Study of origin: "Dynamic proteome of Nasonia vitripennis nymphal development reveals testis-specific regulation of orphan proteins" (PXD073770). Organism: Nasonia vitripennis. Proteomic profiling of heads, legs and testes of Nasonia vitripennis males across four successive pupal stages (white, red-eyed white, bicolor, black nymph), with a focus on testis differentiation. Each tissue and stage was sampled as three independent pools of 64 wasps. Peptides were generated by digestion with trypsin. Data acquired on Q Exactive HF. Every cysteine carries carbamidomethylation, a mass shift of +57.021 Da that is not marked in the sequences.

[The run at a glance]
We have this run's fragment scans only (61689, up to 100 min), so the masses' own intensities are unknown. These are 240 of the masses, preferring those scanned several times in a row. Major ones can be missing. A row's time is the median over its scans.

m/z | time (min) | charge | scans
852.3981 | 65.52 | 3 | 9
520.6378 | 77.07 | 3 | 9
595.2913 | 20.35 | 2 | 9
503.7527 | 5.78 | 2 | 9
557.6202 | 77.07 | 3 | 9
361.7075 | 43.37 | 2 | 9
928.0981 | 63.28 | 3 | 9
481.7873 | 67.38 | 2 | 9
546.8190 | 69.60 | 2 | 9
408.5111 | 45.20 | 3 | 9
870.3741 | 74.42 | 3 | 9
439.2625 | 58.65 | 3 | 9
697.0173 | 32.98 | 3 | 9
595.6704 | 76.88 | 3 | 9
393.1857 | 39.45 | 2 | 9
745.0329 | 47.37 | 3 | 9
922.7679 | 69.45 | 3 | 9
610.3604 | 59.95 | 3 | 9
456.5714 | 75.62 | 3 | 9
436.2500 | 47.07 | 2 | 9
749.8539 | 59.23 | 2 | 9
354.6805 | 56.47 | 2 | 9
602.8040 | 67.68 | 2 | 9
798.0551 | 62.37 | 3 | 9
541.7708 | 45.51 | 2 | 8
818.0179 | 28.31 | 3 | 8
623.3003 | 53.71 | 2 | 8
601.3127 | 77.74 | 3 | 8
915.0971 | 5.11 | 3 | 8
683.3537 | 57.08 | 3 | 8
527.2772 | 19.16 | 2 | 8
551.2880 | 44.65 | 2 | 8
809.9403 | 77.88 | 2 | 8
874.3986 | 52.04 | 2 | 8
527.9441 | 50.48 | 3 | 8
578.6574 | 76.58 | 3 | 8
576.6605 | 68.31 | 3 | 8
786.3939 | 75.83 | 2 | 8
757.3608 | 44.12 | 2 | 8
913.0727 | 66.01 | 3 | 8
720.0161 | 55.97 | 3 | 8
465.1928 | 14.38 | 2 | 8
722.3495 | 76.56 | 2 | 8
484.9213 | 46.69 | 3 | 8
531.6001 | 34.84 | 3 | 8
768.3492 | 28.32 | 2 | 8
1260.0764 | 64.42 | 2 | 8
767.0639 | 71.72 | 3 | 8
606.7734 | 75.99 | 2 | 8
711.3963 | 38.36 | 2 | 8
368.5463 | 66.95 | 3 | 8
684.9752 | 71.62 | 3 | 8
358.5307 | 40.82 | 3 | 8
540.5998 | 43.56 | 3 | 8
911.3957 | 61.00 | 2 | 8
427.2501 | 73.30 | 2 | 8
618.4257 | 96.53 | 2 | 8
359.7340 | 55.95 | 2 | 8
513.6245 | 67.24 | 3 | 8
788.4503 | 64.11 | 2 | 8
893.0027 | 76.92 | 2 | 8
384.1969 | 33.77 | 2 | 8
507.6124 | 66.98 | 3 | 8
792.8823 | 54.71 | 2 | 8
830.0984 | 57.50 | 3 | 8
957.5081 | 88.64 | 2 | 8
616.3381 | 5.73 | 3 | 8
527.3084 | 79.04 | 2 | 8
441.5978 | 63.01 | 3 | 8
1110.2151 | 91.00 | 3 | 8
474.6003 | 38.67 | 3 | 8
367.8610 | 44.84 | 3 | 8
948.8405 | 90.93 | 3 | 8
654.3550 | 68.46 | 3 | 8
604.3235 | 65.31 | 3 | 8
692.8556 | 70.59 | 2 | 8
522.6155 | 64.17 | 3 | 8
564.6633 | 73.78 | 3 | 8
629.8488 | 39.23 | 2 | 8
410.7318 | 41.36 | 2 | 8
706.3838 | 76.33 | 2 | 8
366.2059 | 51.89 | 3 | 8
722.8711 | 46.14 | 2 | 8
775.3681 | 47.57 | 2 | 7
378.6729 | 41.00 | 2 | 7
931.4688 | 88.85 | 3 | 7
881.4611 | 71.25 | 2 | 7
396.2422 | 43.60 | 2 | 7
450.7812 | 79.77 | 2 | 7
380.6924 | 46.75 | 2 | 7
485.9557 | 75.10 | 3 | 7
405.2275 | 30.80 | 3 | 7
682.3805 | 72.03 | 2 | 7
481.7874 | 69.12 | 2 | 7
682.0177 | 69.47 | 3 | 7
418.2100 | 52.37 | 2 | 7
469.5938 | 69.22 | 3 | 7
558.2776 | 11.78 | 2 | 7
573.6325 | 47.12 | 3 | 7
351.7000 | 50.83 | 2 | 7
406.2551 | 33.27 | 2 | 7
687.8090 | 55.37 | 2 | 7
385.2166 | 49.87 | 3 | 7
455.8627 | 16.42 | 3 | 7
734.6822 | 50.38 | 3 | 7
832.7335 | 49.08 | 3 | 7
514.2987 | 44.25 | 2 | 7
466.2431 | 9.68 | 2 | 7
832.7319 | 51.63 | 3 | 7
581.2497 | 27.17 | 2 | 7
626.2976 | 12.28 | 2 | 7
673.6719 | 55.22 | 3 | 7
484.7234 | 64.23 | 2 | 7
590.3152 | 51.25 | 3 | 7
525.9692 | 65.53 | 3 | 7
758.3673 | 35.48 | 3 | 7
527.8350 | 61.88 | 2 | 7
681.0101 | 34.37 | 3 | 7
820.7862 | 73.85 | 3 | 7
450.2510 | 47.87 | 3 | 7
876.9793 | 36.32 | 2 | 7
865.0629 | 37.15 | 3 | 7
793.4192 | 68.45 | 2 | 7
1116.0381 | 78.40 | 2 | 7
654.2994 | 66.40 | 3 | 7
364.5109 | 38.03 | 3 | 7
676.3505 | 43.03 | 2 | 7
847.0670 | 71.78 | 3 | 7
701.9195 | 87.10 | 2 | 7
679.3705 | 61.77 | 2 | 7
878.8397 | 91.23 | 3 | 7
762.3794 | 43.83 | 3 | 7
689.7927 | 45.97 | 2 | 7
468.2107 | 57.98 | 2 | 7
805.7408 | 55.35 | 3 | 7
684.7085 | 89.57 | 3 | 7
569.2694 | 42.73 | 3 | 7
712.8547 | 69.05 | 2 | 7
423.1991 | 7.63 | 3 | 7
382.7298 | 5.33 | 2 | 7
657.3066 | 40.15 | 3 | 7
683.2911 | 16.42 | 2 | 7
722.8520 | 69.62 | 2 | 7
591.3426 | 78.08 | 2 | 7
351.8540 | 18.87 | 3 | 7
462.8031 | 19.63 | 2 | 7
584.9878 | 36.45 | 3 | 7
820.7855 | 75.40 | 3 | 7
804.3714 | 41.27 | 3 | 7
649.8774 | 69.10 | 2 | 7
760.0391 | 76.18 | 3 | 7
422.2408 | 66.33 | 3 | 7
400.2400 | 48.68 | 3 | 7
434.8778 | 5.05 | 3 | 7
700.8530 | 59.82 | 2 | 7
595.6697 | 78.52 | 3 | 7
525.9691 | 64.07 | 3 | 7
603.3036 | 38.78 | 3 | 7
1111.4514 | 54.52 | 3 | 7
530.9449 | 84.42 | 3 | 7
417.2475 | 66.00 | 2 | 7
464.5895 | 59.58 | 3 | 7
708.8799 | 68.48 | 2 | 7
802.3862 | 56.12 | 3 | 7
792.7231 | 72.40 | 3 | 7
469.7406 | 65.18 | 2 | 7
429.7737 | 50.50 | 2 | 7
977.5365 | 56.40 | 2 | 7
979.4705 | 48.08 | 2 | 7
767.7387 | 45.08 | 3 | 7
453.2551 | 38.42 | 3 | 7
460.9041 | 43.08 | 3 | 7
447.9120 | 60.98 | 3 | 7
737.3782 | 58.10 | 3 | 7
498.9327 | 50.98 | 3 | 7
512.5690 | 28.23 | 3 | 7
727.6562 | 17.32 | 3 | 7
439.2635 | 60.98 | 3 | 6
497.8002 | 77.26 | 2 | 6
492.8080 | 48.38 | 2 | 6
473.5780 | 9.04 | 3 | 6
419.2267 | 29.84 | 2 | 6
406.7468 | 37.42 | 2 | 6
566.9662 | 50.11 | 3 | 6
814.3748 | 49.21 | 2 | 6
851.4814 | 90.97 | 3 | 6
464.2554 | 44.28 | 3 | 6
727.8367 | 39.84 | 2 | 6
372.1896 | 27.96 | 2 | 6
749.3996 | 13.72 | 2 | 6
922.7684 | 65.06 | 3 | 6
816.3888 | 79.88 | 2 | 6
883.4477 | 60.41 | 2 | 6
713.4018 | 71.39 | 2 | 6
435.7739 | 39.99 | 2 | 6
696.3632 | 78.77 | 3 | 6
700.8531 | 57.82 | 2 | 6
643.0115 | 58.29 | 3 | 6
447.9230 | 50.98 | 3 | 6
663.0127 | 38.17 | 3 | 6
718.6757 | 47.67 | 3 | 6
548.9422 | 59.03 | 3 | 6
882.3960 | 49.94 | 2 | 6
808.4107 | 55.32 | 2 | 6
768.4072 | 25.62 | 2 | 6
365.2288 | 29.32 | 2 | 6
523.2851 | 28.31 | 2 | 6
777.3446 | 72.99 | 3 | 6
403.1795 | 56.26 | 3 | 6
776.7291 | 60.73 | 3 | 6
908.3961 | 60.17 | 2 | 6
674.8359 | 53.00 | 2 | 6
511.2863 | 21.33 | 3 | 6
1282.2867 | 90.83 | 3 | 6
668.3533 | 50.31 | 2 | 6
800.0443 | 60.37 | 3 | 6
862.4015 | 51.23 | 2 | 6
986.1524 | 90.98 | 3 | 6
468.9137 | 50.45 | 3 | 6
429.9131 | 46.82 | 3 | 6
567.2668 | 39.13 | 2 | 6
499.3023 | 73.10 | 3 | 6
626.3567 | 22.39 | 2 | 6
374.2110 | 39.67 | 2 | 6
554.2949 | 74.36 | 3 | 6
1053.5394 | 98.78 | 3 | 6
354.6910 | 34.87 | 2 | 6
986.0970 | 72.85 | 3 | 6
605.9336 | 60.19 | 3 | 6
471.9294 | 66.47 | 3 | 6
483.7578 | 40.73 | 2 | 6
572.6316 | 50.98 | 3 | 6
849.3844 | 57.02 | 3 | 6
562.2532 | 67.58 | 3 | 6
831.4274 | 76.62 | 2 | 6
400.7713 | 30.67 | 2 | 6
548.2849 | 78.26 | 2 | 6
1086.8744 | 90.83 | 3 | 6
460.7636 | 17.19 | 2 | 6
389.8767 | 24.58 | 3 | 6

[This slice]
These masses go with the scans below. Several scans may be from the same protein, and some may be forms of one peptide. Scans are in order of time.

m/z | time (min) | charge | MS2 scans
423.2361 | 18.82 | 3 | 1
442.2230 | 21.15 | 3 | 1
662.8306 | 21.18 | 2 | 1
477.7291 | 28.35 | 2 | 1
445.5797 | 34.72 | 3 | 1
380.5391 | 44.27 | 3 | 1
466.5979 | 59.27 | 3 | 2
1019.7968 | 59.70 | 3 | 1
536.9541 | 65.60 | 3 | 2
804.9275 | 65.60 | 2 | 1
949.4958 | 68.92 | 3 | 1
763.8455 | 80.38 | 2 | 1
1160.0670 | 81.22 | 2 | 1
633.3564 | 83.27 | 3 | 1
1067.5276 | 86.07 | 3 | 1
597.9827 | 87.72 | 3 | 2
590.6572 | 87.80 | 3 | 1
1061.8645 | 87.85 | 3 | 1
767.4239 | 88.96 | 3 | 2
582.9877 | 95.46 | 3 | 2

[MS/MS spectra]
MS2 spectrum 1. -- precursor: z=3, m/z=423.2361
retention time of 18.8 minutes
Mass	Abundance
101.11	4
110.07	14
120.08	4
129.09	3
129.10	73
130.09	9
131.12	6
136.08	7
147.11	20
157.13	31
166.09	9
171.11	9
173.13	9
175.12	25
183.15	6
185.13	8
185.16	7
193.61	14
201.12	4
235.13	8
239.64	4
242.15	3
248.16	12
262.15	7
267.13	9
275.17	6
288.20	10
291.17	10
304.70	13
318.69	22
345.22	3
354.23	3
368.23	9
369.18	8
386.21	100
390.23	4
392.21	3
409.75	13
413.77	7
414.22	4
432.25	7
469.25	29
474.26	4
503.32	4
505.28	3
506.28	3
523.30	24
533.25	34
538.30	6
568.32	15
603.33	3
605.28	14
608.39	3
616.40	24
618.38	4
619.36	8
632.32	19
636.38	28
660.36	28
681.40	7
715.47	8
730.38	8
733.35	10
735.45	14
Suggested sequence: KGHSLLVM(ox)PNR
Estimated confidence: very high, 99%
From: Eukaryotic peptide chain release factor GTP-binding subunit (A0A7M7GAN4)
Marked peaks: {"101.11": "a1", "110.07": "immonium H", "173.13": "internal SL-CO", "175.12": "y1", "193.61": "y3++", "201.12": "internal SL", "235.13": "y4-CH4SO++", "262.15": "b5++", "267.13": "y4++", "318.69": "b6++", "368.23": "b7++", "369.18": "y3-NH3", "386.21": "y3", "392.21": "b4-H2O", "469.25": "y4-CH4SO", "505.28": "b5-H2O", "506.28": "b5-NH3", "523.30": "b5", "533.25": "y4", "568.32": "y5-CH4SO", "608.39": "a6", "618.38": "b6-H2O", "619.36": "b6-NH3", "632.32": "y5", "636.38": "b6", "681.40": "y6-CH4SO", "735.45": "b7"}

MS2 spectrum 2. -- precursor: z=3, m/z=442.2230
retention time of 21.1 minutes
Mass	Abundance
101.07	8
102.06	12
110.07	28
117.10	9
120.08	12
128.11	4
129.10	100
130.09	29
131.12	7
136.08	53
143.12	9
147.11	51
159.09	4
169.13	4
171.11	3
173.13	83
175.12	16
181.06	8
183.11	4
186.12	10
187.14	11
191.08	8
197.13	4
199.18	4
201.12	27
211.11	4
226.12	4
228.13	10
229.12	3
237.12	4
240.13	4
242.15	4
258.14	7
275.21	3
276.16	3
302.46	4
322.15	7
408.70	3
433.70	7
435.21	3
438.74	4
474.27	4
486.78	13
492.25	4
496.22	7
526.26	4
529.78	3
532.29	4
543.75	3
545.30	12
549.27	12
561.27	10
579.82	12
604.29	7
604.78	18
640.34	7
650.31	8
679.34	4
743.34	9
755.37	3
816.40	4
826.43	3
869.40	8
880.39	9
Suggested sequence: VQDLNDHNLEK
Estimated confidence: very high, 99%
From: DnaJ homolog subfamily C member 10 (A0A7M7G7L2)
Marked peaks: {"101.07": "immonium Q", "102.06": "immonium E", "110.07": "immonium H", "129.10": "y1-H2O", "130.09": "y1-NH3", "147.11": "y1", "211.11": "b2-NH3", "228.13": "b2", "258.14": "y2-H2O", "276.16": "y2", "435.21": "y7++", "549.27": "y9++", "604.29": "y10-H2O++", "604.78": "y10-NH3++", "640.34": "y5", "755.37": "y6", "869.40": "y7"}

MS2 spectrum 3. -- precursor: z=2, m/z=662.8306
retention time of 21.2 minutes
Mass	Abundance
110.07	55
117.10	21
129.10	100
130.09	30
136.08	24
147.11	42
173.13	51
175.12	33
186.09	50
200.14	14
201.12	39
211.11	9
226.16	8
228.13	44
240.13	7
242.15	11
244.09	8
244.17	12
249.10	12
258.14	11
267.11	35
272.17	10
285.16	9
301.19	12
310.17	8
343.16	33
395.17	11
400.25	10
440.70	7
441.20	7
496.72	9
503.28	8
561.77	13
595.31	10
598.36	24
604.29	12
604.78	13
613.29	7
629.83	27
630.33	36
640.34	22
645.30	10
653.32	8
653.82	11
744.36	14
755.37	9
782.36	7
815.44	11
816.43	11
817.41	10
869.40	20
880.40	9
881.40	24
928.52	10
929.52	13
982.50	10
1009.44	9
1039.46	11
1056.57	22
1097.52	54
Same neutral mass as scan 2, in a different charge state and at about the same time. Shared peaks include that scan's b2, y1, y5, y6 and y7.
Suggested sequence: VQDLNDHNLEK
Estimated confidence: very high, 99%
From: DnaJ homolog subfamily C member 10 (A0A7M7G7L2)
Marked peaks: {"110.07": "immonium H", "129.10": "y1-H2O", "130.09": "y1-NH3", "147.11": "y1", "200.14": "a2", "211.11": "b2-NH3", "228.13": "b2", "258.14": "y2-H2O", "343.16": "b3", "503.28": "y4", "604.29": "y10-H2O++", "604.78": "y10-NH3++", "613.29": "y10++", "640.34": "y5", "653.82": "parent-H2O++", "755.37": "y6", "869.40": "y7", "982.50": "y8", "1097.52": "y9"}

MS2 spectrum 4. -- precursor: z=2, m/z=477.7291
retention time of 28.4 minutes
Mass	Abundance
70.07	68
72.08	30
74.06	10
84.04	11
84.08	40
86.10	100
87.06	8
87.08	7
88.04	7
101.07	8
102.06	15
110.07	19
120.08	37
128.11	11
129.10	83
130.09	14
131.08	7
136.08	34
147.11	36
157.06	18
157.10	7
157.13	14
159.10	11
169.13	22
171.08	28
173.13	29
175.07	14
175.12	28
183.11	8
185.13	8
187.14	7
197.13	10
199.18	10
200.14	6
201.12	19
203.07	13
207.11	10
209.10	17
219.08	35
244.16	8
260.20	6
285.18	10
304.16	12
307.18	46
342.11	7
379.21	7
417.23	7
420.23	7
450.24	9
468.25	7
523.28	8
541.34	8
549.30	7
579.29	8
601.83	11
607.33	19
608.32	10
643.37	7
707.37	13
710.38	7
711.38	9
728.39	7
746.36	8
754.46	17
Suggested sequence: DMGTVVM(ox)GK with an M+1 precursor
Estimated confidence: moderate, 70%
From: Eukaryotic peptide chain release factor GTP-binding subunit (A0A7M7GAN4), if the peptide is right
Marked peaks: {"72.08": "immonium V", "74.06": "immonium T", "84.08": "immonium K-NH3", "88.04": "a1", "129.10": "y1-H2O", "130.09": "y1-NH3", "147.11": "y1", "219.08": "a2", "450.24": "y4", "549.30": "y5", "707.37": "y7"}

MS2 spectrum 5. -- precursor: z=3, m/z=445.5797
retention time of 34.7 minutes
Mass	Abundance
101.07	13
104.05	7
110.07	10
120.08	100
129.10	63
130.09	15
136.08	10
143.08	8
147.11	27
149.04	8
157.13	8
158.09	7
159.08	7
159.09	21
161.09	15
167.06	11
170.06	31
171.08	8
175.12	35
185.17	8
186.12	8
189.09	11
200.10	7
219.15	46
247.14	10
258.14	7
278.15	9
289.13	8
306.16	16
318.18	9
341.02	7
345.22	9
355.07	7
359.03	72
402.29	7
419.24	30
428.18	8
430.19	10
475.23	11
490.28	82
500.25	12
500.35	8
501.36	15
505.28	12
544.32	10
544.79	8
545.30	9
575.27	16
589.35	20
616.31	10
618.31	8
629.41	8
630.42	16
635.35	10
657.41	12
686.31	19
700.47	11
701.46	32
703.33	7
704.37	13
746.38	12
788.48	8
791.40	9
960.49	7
Suggested sequence: FVKQDQVAIMR
Estimated confidence: very high, 99%
From: Eukaryotic peptide chain release factor GTP-binding subunit (A0A7M7GAN4)
Marked peaks: {"101.07": "immonium Q", "104.05": "immonium M", "120.08": "immonium F", "158.09": "y1-NH3", "175.12": "y1", "219.15": "a2", "247.14": "b2", "289.13": "y2-NH3", "306.16": "y2", "419.24": "y3", "490.28": "y4", "500.25": "internal KQDQ", "544.79": "y9++", "589.35": "y5", "746.38": "b6", "960.49": "y8"}

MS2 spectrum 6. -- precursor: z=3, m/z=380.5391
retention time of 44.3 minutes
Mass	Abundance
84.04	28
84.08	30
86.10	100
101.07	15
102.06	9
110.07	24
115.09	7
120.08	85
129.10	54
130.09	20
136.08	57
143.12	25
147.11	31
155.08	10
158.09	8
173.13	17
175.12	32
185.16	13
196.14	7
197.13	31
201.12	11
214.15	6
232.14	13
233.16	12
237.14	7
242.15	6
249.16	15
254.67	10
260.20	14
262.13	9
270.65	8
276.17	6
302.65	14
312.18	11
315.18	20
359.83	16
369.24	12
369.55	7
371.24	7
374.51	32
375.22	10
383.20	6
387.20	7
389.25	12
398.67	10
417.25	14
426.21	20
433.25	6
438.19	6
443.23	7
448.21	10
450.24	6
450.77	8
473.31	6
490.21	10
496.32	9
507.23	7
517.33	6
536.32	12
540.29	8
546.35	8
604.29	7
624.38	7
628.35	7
Suggested sequence: FKLFPQM(ox)GR
Estimated confidence: very high, 99%
From: Eukaryotic peptide chain release factor GTP-binding subunit (A0A7M7GAN4)
Marked peaks: {"84.04": "immonium Q-NH3", "84.08": "immonium K-NH3", "86.10": "immonium L/I", "101.07": "immonium Q", "120.08": "immonium F", "158.09": "y1-NH3", "175.12": "y1", "232.14": "y2", "270.65": "y5-CH4SO++", "276.17": "b2", "302.65": "y5++", "315.18": "y3-CH4SO", "371.24": "b3-H2O", "389.25": "b3", "443.23": "y4-CH4SO", "490.21": "y4-NH3", "507.23": "y4", "536.32": "b4", "540.29": "y5-CH4SO", "604.29": "y5"}

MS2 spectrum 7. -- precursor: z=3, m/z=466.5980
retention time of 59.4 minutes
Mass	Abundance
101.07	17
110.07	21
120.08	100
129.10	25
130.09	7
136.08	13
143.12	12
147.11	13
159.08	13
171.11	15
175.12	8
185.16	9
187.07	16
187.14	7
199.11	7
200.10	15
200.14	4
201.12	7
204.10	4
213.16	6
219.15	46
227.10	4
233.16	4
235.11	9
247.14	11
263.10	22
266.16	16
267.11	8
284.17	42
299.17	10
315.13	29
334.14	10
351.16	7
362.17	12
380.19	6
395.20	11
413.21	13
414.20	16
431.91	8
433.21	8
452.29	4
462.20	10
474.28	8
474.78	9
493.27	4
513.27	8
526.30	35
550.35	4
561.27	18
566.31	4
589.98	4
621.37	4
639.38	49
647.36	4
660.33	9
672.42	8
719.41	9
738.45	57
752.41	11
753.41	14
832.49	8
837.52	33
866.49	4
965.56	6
Suggested sequence: VFDAQVVILEHK
Estimated confidence: very high, 99%
From: Eukaryotic peptide chain release factor GTP-binding subunit (A0A7M7GAN4)
Marked peaks: {"101.07": "immonium Q", "110.07": "immonium H", "120.08": "immonium F", "129.10": "y1-H2O", "130.09": "y1-NH3", "147.11": "y1", "159.08": "internal DA-CO", "185.16": "internal VI-CO", "187.07": "internal DA", "200.10": "internal AQ", "213.16": "internal VI", "219.15": "a2", "235.11": "internal FD-CO", "247.14": "b2", "263.10": "internal FD", "266.16": "y2-H2O", "267.11": "internal EH", "284.17": "y2", "299.17": "internal AQV", "315.13": "internal DAQ", "334.14": "internal FDA", "362.17": "b3", "380.19": "internal LEH", "395.20": "y3-H2O", "413.21": "y3", "414.20": "internal DAQV", "433.21": "b4", "462.20": "internal FDAQ", "474.28": "y8-H2O++", "474.78": "y8-NH3++", "526.30": "y4", "561.27": "b5", "621.37": "y5-H2O", "639.38": "y5", "660.33": "b6", "738.45": "y6", "837.52": "y7"}

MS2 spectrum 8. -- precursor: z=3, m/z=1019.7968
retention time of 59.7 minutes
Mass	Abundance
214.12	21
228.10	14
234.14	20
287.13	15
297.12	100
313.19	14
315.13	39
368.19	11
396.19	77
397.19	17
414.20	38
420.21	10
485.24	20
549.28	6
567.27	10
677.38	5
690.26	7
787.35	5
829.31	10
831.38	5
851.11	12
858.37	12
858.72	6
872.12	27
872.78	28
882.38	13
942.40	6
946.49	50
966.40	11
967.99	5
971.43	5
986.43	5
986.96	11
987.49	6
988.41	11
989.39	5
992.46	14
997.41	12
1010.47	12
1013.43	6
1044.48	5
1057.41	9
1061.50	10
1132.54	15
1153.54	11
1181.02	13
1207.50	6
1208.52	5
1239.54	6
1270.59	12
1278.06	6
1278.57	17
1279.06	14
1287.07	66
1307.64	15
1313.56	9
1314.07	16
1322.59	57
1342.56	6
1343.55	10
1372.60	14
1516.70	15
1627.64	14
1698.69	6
Suggested sequence: (ac)-ANSVAPDSWEQQADNNGVADGPDKSVESK
Estimated confidence: high, 90%
From: Eukaryotic peptide chain release factor GTP-binding subunit (A0A7M7GAN4)
Marked peaks: {"228.10": "b2", "234.14": "y2", "287.13": "a3", "297.12": "b3-H2O", "315.13": "b3", "396.19": "b4-H2O", "414.20": "b4", "485.24": "b5", "549.28": "y5", "677.38": "y6", "946.49": "y9", "971.43": "y19-NH3++", "1044.48": "y20++", "1061.50": "y10", "1132.54": "y11", "1181.02": "y22++", "1278.06": "y24-H2O++", "1278.57": "y24-NH3++", "1287.07": "y24++", "1314.07": "y25-NH3++", "1322.59": "y25++"}

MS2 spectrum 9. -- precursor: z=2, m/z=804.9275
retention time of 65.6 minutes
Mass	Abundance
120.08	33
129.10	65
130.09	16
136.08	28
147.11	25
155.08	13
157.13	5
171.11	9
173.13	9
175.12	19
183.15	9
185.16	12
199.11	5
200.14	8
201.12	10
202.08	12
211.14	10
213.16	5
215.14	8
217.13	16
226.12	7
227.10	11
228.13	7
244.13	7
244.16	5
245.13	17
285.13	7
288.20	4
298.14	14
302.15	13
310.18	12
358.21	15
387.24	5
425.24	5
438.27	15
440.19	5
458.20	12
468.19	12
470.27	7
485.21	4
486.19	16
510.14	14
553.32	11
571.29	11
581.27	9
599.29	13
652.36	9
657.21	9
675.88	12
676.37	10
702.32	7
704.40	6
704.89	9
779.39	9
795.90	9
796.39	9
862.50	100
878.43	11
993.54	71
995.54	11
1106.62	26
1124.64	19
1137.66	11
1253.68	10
Suggested sequence: SNGPFIMPIVDKYK
Estimated confidence: very high, 99%
From: Eukaryotic peptide chain release factor GTP-binding subunit (A0A7M7GAN4)
Marked peaks: {"120.08": "immonium F", "129.10": "y1-H2O", "130.09": "y1-NH3", "136.08": "immonium Y", "147.11": "y1", "155.08": "internal GP", "183.15": "internal PI-CO", "185.16": "internal IV-CO", "202.08": "b2", "211.14": "internal PI", "213.16": "internal IV", "217.13": "internal PF-CO", "245.13": "internal PF", "302.15": "internal GPF", "310.18": "y2", "358.21": "internal PFI", "438.27": "y3", "485.21": "b5-H2O", "486.19": "b5-NH3", "599.29": "b6-NH3", "652.36": "y5", "675.88": "y11++", "704.40": "y12++", "862.50": "y7", "993.54": "y8", "1106.62": "y9", "1253.68": "y10"}

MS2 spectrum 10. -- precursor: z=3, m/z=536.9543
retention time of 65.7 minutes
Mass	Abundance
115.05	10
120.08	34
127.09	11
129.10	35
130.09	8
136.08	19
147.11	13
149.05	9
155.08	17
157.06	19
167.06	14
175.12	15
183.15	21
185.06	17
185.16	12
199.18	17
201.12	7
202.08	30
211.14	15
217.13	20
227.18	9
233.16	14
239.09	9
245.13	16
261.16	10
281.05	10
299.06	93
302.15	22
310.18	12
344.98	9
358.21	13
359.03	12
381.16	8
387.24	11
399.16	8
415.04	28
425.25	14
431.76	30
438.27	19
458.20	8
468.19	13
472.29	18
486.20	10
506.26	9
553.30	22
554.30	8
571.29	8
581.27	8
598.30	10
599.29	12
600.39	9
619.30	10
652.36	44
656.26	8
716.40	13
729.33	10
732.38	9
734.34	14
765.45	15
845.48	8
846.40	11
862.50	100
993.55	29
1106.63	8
Same neutral mass as scan 9, at another charge and at about the same time. Recurring here: scan 9's b2, y1, y2, y3, y5, y7, y8 and y9.
Suggested sequence: SNGPFIMPIVDKYK
Estimated confidence: very high, 99%
From: Eukaryotic peptide chain release factor GTP-binding subunit (A0A7M7GAN4)
Marked peaks: {"120.08": "immonium F", "127.09": "internal GP-CO", "129.10": "y1-H2O", "130.09": "y1-NH3", "136.08": "immonium Y", "147.11": "y1", "155.08": "internal GP", "183.15": "internal PI-CO", "185.06": "b2-NH3", "202.08": "b2", "211.14": "internal PI", "217.13": "internal PF-CO", "233.16": "internal FI-CO", "245.13": "internal PF", "261.16": "internal FI", "302.15": "internal GPF", "310.18": "y2", "358.21": "internal PFI", "431.76": "y7++", "438.27": "y3", "486.20": "b5-NH3", "506.26": "internal VDKY", "553.30": "y4", "598.30": "b6-H2O", "652.36": "y5", "716.40": "internal PIVDKY", "729.33": "b7-H2O", "765.45": "y6", "845.48": "y7-NH3", "862.50": "y7", "993.55": "y8", "1106.63": "y9"}

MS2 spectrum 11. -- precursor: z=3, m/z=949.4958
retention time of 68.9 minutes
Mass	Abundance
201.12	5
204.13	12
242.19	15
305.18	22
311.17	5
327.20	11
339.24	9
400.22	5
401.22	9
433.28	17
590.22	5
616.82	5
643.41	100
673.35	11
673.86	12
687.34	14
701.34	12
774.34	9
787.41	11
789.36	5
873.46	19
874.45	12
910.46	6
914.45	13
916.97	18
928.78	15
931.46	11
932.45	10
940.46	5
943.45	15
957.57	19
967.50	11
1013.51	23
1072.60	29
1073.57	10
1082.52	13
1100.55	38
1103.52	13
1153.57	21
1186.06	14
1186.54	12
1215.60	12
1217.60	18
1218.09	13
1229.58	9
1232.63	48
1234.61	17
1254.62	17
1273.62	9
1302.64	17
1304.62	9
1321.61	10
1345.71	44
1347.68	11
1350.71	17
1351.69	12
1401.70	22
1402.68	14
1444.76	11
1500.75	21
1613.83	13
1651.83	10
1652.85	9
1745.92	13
Suggested sequence: LKGIEEEDVSPGFVLCDSNIPIKTGK with an M+1 precursor
Estimated confidence: very high, 99%
From: Eukaryotic peptide chain release factor GTP-binding subunit (A0A7M7GAN4)
Marked peaks: {"204.13": "y2", "242.19": "b2", "305.18": "y3", "339.24": "internal PIK", "400.22": "b7++", "401.22": "internal PGFV", "433.28": "y4", "616.82": "y11++", "643.41": "y6", "673.35": "y12++", "673.86": "y12++ isotope", "701.34": "b13++", "787.41": "y14-H2O++", "873.46": "y16++", "914.45": "b8", "916.97": "y17++", "957.57": "y9", "1013.51": "b9", "1072.60": "y10", "1082.52": "b10-H2O", "1100.55": "b10", "1215.60": "y11-NH3", "1217.60": "y22++", "1232.63": "y11", "1254.62": "b12", "1302.64": "y24++", "1345.71": "y12", "1401.70": "b13", "1444.76": "y13", "1500.75": "b14", "1613.83": "b15", "1745.92": "y16"}

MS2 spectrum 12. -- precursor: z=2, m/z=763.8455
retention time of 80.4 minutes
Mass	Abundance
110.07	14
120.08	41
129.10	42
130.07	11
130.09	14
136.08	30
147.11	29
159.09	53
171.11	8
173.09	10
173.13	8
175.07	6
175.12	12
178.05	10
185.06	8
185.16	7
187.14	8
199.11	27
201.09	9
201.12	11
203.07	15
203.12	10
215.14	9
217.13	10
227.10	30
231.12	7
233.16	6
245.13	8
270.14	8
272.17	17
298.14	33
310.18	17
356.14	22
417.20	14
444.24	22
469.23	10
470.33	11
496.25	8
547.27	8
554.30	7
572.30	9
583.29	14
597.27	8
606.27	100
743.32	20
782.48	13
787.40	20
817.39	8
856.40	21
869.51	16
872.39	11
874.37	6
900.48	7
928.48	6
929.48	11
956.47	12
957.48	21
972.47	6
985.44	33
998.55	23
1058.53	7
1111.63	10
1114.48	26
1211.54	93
Suggested sequence: DSIPEELCSWYK
Estimated confidence: very high, 99%
From: Eukaryotic peptide chain release factor GTP-binding subunit (A0A7M7GAN4)
Marked peaks: {"129.10": "y1-H2O", "130.09": "y1-NH3", "136.08": "immonium Y", "147.11": "y1", "159.09": "immonium W", "173.13": "internal SI-CO", "175.07": "a2", "185.06": "b2-H2O", "199.11": "internal PE-CO", "201.12": "internal SI", "203.07": "b2", "227.10": "internal PE", "298.14": "b3-H2O", "310.18": "y2", "356.14": "internal PEE", "469.23": "internal IPEE", "496.25": "y3", "583.29": "y4", "597.27": "y9-H2O++", "606.27": "y9++", "743.32": "y5", "856.40": "y6", "985.44": "y7", "1114.48": "y8", "1211.54": "y9"}
Looks chimeric with: MVWIESPTNPLLK, charge 2, m/z 764.42; its peaks: b2 231.12, b3 417.20, y4 470.33, y7 782.48, y8 869.51, y9 998.55, y10 1111.63

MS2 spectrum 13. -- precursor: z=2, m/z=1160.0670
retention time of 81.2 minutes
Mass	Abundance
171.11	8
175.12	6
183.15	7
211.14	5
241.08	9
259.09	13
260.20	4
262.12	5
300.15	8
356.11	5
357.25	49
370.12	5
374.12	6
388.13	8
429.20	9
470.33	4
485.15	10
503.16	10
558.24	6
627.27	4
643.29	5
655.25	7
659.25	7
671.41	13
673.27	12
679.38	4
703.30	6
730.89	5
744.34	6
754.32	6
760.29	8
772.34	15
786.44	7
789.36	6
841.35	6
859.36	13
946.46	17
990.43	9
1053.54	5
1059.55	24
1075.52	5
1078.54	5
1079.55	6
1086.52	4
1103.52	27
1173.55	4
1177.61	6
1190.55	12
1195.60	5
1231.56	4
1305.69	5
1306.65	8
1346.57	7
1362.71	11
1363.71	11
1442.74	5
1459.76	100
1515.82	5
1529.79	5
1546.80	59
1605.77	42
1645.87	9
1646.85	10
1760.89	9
Suggested sequence: GIEEEDVSPGFVLCDSNIPIK with an M+1 precursor
Estimated confidence: very high, 99%
From: Eukaryotic peptide chain release factor GTP-binding subunit (A0A7M7GAN4)
Marked peaks: {"171.11": "b2", "183.15": "internal IP-CO", "211.14": "internal IP", "241.08": "internal EE-H2O", "259.09": "internal EE", "260.20": "y2", "300.15": "b3", "356.11": "internal EED-H2O", "357.25": "y3", "370.12": "internal EEE-H2O", "374.12": "internal EED", "388.13": "internal EEE", "429.20": "b4", "470.33": "y4", "503.16": "internal EEED", "558.24": "b5", "655.25": "b6-H2O", "671.41": "y6", "673.27": "b6", "744.34": "a7", "754.32": "b7-H2O", "772.34": "b7", "859.36": "b8", "946.46": "y8", "1059.55": "y9", "1305.69": "y11", "1362.71": "y12", "1363.71": "y12 isotope", "1442.74": "y13-NH3", "1459.76": "y13", "1546.80": "y14", "1645.87": "y15", "1760.89": "y16"}

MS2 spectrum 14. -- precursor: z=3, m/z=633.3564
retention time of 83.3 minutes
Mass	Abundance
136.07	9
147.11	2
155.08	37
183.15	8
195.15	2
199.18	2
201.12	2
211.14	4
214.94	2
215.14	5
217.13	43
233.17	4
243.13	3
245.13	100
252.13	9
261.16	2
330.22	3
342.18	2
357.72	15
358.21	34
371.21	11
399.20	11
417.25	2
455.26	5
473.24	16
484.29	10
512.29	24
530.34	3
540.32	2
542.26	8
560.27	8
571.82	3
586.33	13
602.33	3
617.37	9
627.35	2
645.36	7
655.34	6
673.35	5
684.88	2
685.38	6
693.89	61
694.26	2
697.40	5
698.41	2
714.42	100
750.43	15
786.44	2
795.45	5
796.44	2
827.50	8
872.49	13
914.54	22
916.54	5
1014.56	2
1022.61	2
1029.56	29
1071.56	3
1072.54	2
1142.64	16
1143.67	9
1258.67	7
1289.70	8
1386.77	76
Suggested sequence: GPPFIPFIDSLPSLNRK
Estimated confidence: very high, 99%
From: Eukaryotic peptide chain release factor GTP-binding subunit (A0A7M7GAN4)
Marked peaks: {"147.11": "y1", "155.08": "b2", "183.15": "internal IP-CO", "201.12": "internal SL", "211.14": "internal IP", "217.13": "internal PF-CO", "233.17": "internal FI-CO", "245.13": "internal PF", "252.13": "b3", "261.16": "internal FI", "342.18": "internal PPF", "357.72": "y6++", "358.21": "internal PFI", "371.21": "a4", "399.20": "b4", "417.25": "y3", "455.26": "internal PPFI", "473.24": "internal PFID", "484.29": "a5", "512.29": "b5", "530.34": "y4", "560.27": "internal PFIDS", "571.82": "y10++", "602.33": "internal PFIPF", "617.37": "y5", "627.35": "parent-H2O+++", "645.36": "y11++", "673.35": "internal PFIDSL", "684.88": "y12-H2O++", "685.38": "y12-NH3++", "693.89": "y12++", "697.40": "y6-NH3", "714.42": "y6", "750.43": "y13++", "827.50": "y7", "872.49": "y15++", "914.54": "y8", "1029.56": "y9", "1071.56": "b10", "1142.64": "y10", "1386.77": "y12"}

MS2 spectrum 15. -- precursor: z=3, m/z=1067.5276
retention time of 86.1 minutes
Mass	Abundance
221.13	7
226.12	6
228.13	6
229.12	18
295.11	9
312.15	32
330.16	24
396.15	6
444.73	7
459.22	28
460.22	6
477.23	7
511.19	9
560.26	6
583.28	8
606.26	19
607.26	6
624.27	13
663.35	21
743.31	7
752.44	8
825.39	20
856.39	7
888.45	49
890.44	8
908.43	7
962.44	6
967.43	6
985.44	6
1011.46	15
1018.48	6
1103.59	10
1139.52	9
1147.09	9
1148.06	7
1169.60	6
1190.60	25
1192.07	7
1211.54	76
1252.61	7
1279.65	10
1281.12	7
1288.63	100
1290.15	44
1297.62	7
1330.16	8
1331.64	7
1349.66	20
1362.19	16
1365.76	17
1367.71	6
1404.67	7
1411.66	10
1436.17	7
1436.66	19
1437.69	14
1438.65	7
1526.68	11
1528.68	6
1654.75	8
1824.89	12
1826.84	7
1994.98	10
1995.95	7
Suggested sequence: DLTFM(ox)PVSGQLGIGLKDSIPEELCSWYK with an M+1 precursor
Estimated confidence: very high, 99%
From: Eukaryotic peptide chain release factor GTP-binding subunit (A0A7M7GAN4)
Marked peaks: {"228.13": "internal GIG", "229.12": "b2", "312.15": "b3-H2O", "330.16": "b3", "459.22": "b4-H2O", "477.23": "b4", "583.28": "y4", "606.26": "y9++", "624.27": "b5", "743.31": "y5", "856.39": "y6", "967.43": "y7-H2O", "985.44": "y7", "1147.09": "y20++", "1190.60": "y21++", "1211.54": "y9", "1279.65": "y23-H2O++", "1330.16": "y24-CH4SO++", "1362.19": "y24++", "1411.66": "y11", "1526.68": "y12", "1654.75": "y13", "1824.89": "y15", "1994.98": "y17"}

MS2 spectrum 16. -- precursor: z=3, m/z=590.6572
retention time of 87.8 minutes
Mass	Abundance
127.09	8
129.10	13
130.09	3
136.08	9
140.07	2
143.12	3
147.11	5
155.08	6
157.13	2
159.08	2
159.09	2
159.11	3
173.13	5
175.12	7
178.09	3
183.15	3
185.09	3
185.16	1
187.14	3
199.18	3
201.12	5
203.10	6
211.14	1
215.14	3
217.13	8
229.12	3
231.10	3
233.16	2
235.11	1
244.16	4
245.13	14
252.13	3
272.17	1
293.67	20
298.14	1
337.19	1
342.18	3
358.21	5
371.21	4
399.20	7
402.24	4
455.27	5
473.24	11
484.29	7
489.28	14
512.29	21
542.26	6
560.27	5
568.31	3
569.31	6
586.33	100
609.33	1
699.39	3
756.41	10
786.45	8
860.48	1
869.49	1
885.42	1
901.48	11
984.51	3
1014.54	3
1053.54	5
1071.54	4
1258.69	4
Relative to scan 14, this peptide measures about 128.10 Da lighter. Shared peaks include that scan's b2, b3, b4, b5 and b10. Shifted by that mass, divided by the ion's charge: scan 14's y4 to 402.24 (y3 here), y5 to 489.28 (y4 here), y6 to 586.33 (y5 here), y6++ to 293.67 (y5++ here), y8 to 786.45 (y7 here).
Suggested sequence: GPPFIPFIDSLPSLNR
Estimated confidence: very high, 99%
From: Eukaryotic peptide chain release factor GTP-binding subunit (A0A7M7GAN4)
Marked peaks: {"127.09": "a2", "155.08": "b2", "173.13": "internal SL-CO", "175.12": "y1", "183.15": "internal IP-CO", "185.09": "internal PS", "201.12": "internal SL", "211.14": "internal IP", "217.13": "internal PF-CO", "229.12": "internal ID", "245.13": "internal PF", "252.13": "b3", "293.67": "y5++", "342.18": "internal PPF", "358.21": "internal PFI", "371.21": "a4", "399.20": "b4", "402.24": "y3", "455.27": "internal PPFI", "473.24": "internal PFID", "484.29": "a5", "489.28": "y4", "512.29": "b5", "560.27": "internal PFIDS", "568.31": "y5-H2O", "569.31": "y5-NH3", "586.33": "y5", "609.33": "b6", "699.39": "internal PPFIPF", "756.41": "b7", "786.45": "y7", "869.49": "b8", "901.48": "y8", "984.51": "b9", "1014.54": "y9", "1053.54": "b10-H2O", "1071.54": "b10", "1258.69": "y11"}

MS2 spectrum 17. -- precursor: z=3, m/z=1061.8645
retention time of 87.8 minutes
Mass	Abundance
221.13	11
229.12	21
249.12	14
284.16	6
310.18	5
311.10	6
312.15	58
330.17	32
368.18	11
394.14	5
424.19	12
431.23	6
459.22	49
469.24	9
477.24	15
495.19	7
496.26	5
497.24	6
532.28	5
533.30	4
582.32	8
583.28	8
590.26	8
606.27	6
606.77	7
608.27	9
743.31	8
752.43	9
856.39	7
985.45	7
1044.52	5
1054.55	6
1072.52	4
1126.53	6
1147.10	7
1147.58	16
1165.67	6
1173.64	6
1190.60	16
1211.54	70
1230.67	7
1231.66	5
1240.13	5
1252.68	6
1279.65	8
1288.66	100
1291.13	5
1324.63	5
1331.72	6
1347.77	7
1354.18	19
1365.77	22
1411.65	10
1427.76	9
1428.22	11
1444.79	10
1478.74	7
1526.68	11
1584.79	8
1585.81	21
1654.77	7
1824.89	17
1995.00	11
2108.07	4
Relative to scan 12, the neutral mass is about 1656.90 Da heavier. Shared peaks include scan 12's y2, y3, y4, y5, y6, y7, y9 and y9++.
Suggested sequence: DLTFMPVSGQLGIGLKDSIPEELCSWYK
Estimated confidence: very high, 99%
From: Eukaryotic peptide chain release factor GTP-binding subunit (A0A7M7GAN4)
Marked peaks: {"221.13": "internal TF-CO", "229.12": "b2", "249.12": "internal TF", "284.16": "internal PVS", "310.18": "y2", "312.15": "b3-H2O", "330.17": "b3", "459.22": "b4-H2O", "469.24": "internal PVSGQ", "477.24": "b4", "496.26": "y3", "582.32": "internal PVSGQL", "583.28": "y4", "590.26": "b5-H2O", "606.27": "y9++", "606.77": "y9++ isotope", "608.27": "b5", "743.31": "y5", "856.39": "y6", "985.45": "y7", "1054.55": "y18++", "1147.10": "y20++", "1190.60": "y21++", "1211.54": "y9", "1240.13": "y22++", "1279.65": "y23-H2O++", "1288.66": "y23++", "1324.63": "y10", "1354.18": "y24++", "1411.65": "y11", "1526.68": "y12", "1654.77": "y13", "1824.89": "y15", "1995.00": "y17", "2108.07": "y18"}

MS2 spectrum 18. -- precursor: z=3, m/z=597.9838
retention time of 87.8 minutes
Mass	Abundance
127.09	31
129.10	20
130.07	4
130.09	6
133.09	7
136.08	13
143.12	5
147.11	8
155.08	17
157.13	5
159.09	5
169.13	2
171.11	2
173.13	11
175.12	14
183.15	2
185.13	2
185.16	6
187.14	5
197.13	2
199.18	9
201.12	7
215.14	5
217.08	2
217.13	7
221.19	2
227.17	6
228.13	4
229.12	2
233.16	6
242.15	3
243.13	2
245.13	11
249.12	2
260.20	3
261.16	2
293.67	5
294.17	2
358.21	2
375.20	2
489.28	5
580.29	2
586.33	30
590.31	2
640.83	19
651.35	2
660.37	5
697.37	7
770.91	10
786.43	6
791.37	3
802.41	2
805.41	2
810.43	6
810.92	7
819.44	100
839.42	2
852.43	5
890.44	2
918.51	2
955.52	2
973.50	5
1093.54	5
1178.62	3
Compared with scan 16, this peptide measures about 21.98 Da heavier. Shared peaks include that scan's b2, y1, y4, y5 and y5++. Moved by the same mass: that scan's b10 to 1093.54.
Suggested sequence: GPPFIPFIDSLPSLNR plus a sodium ion in place of a proton (+21.982 Da), site not determined
Estimated confidence: high, 90%
From: Eukaryotic peptide chain release factor GTP-binding subunit (A0A7M7GAN4)
Marked peaks: {"127.09": "a2", "155.08": "b2", "173.13": "internal SL-CO", "175.12": "y1", "201.12": "internal SL", "217.13": "internal PF-CO", "228.13": "internal LN", "233.16": "internal FI-CO", "245.13": "internal PF", "261.16": "internal FI", "293.67": "y5++", "358.21": "internal PFI", "489.28": "y4", "586.33": "y5", "640.83": "y11++", "697.37": "y12++", "770.91": "y13++", "810.43": "y14-H2O++", "810.92": "y14-NH3++", "819.44": "y14++", "1093.54": "b10"}

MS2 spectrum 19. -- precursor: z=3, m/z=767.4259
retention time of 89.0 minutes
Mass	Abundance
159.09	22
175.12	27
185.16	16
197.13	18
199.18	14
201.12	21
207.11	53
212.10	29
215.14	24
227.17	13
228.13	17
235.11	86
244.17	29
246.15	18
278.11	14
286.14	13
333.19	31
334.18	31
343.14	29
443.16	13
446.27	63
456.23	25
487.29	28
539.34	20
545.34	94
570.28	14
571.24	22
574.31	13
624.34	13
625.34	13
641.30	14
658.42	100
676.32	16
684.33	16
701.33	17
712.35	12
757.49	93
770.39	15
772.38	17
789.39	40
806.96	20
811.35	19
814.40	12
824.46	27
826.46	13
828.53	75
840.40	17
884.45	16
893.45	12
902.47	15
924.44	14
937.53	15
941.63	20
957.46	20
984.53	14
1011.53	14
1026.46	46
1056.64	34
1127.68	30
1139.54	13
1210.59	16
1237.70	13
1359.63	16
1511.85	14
Suggested sequence: SFVPNMIGGAAQADLAVLVISAR
Estimated confidence: high, 90%
From: Eukaryotic peptide chain release factor GTP-binding subunit (A0A7M7GAN4)
Marked peaks: {"175.12": "y1", "197.13": "internal VP", "201.12": "internal IS", "207.11": "a2", "212.10": "internal PN", "228.13": "internal IGG", "235.11": "b2", "246.15": "y2", "333.19": "y3", "334.18": "b3", "343.14": "internal PNM", "446.27": "y4", "456.23": "internal PNMI", "545.34": "y5", "658.42": "y6", "676.32": "b6", "757.49": "y7", "772.38": "b7-NH3", "789.39": "b7", "828.53": "y8", "957.46": "b10-NH3", "1056.64": "y10", "1127.68": "y11", "1359.63": "b14", "1511.85": "y16"}

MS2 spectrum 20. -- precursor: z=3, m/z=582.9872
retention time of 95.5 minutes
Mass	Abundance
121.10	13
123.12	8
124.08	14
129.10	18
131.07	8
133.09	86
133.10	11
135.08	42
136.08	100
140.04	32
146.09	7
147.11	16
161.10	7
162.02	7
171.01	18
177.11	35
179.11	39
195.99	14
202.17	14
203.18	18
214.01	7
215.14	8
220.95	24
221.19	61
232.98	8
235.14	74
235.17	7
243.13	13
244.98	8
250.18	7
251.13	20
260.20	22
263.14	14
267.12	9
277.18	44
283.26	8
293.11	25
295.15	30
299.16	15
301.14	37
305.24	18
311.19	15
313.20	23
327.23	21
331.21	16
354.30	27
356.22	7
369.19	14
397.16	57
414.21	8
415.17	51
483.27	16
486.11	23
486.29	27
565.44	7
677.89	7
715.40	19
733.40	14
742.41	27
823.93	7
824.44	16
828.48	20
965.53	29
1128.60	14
Suggested sequence: unassigned

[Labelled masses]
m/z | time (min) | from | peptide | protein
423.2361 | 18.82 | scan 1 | KGHSLLVM(ox)PNR | Eukaryotic peptide chain release factor GTP-binding subunit (A0A7M7GAN4)
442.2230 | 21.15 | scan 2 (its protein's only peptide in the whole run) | VQDLNDHNLEK | DnaJ homolog subfamily C member 10 (A0A7M7G7L2) (rests on one peptide)
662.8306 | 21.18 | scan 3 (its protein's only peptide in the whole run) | VQDLNDHNLEK | DnaJ homolog subfamily C member 10 (A0A7M7G7L2) (rests on one peptide)
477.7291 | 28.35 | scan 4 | DMGTVVM(ox)GK with an M+1 precursor (uncertain) | Eukaryotic peptide chain release factor GTP-binding subunit (A0A7M7GAN4), if the peptide is right
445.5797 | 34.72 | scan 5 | FVKQDQVAIMR | Eukaryotic peptide chain release factor GTP-binding subunit (A0A7M7GAN4)
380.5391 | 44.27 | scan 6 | FKLFPQM(ox)GR | Eukaryotic peptide chain release factor GTP-binding subunit (A0A7M7GAN4)
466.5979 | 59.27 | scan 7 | VFDAQVVILEHK | Eukaryotic peptide chain release factor GTP-binding subunit (A0A7M7GAN4)
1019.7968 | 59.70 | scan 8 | (ac)-ANSVAPDSWEQQADNNGVADGPDKSVESK | Eukaryotic peptide chain release factor GTP-binding subunit (A0A7M7GAN4)
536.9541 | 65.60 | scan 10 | SNGPFIMPIVDKYK | Eukaryotic peptide chain release factor GTP-binding subunit (A0A7M7GAN4)
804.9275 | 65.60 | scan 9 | SNGPFIMPIVDKYK | Eukaryotic peptide chain release factor GTP-binding subunit (A0A7M7GAN4)
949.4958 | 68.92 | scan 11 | LKGIEEEDVSPGFVLCDSNIPIKTGK with an M+1 precursor | Eukaryotic peptide chain release factor GTP-binding subunit (A0A7M7GAN4)
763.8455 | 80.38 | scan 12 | DSIPEELCSWYK | Eukaryotic peptide chain release factor GTP-binding subunit (A0A7M7GAN4)
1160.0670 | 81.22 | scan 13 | GIEEEDVSPGFVLCDSNIPIK with an M+1 precursor | Eukaryotic peptide chain release factor GTP-binding subunit (A0A7M7GAN4)
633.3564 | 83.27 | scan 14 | GPPFIPFIDSLPSLNRK | Eukaryotic peptide chain release factor GTP-binding subunit (A0A7M7GAN4)
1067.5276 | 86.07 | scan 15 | DLTFM(ox)PVSGQLGIGLKDSIPEELCSWYK with an M+1 precursor | Eukaryotic peptide chain release factor GTP-binding subunit (A0A7M7GAN4)
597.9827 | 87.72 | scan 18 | GPPFIPFIDSLPSLNR with a sodium ion in place of a proton (+21.982 Da) (unlocalised) | Eukaryotic peptide chain release factor GTP-binding subunit (A0A7M7GAN4)
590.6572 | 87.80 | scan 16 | GPPFIPFIDSLPSLNR | Eukaryotic peptide chain release factor GTP-binding subunit (A0A7M7GAN4)
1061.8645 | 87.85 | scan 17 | DLTFMPVSGQLGIGLKDSIPEELCSWYK | Eukaryotic peptide chain release factor GTP-binding subunit (A0A7M7GAN4)
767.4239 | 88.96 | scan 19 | SFVPNMIGGAAQADLAVLVISAR | Eukaryotic peptide chain release factor GTP-binding subunit (A0A7M7GAN4)
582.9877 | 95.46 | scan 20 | no label | -

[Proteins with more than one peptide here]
- Scans 1, 5, 6, 7, 8, 9, 10, 11, 12, 13, 14, 15, 16, 17, 18 and 19: 13 peptides of Eukaryotic peptide chain release factor GTP-binding subunit (A0A7M7GAN4). These scans cover residues 2-30, 318-340, 409-467, 484-494, 522-559, 602-612 and 624-632 of its 652 residues. Scan 4 may belong here too.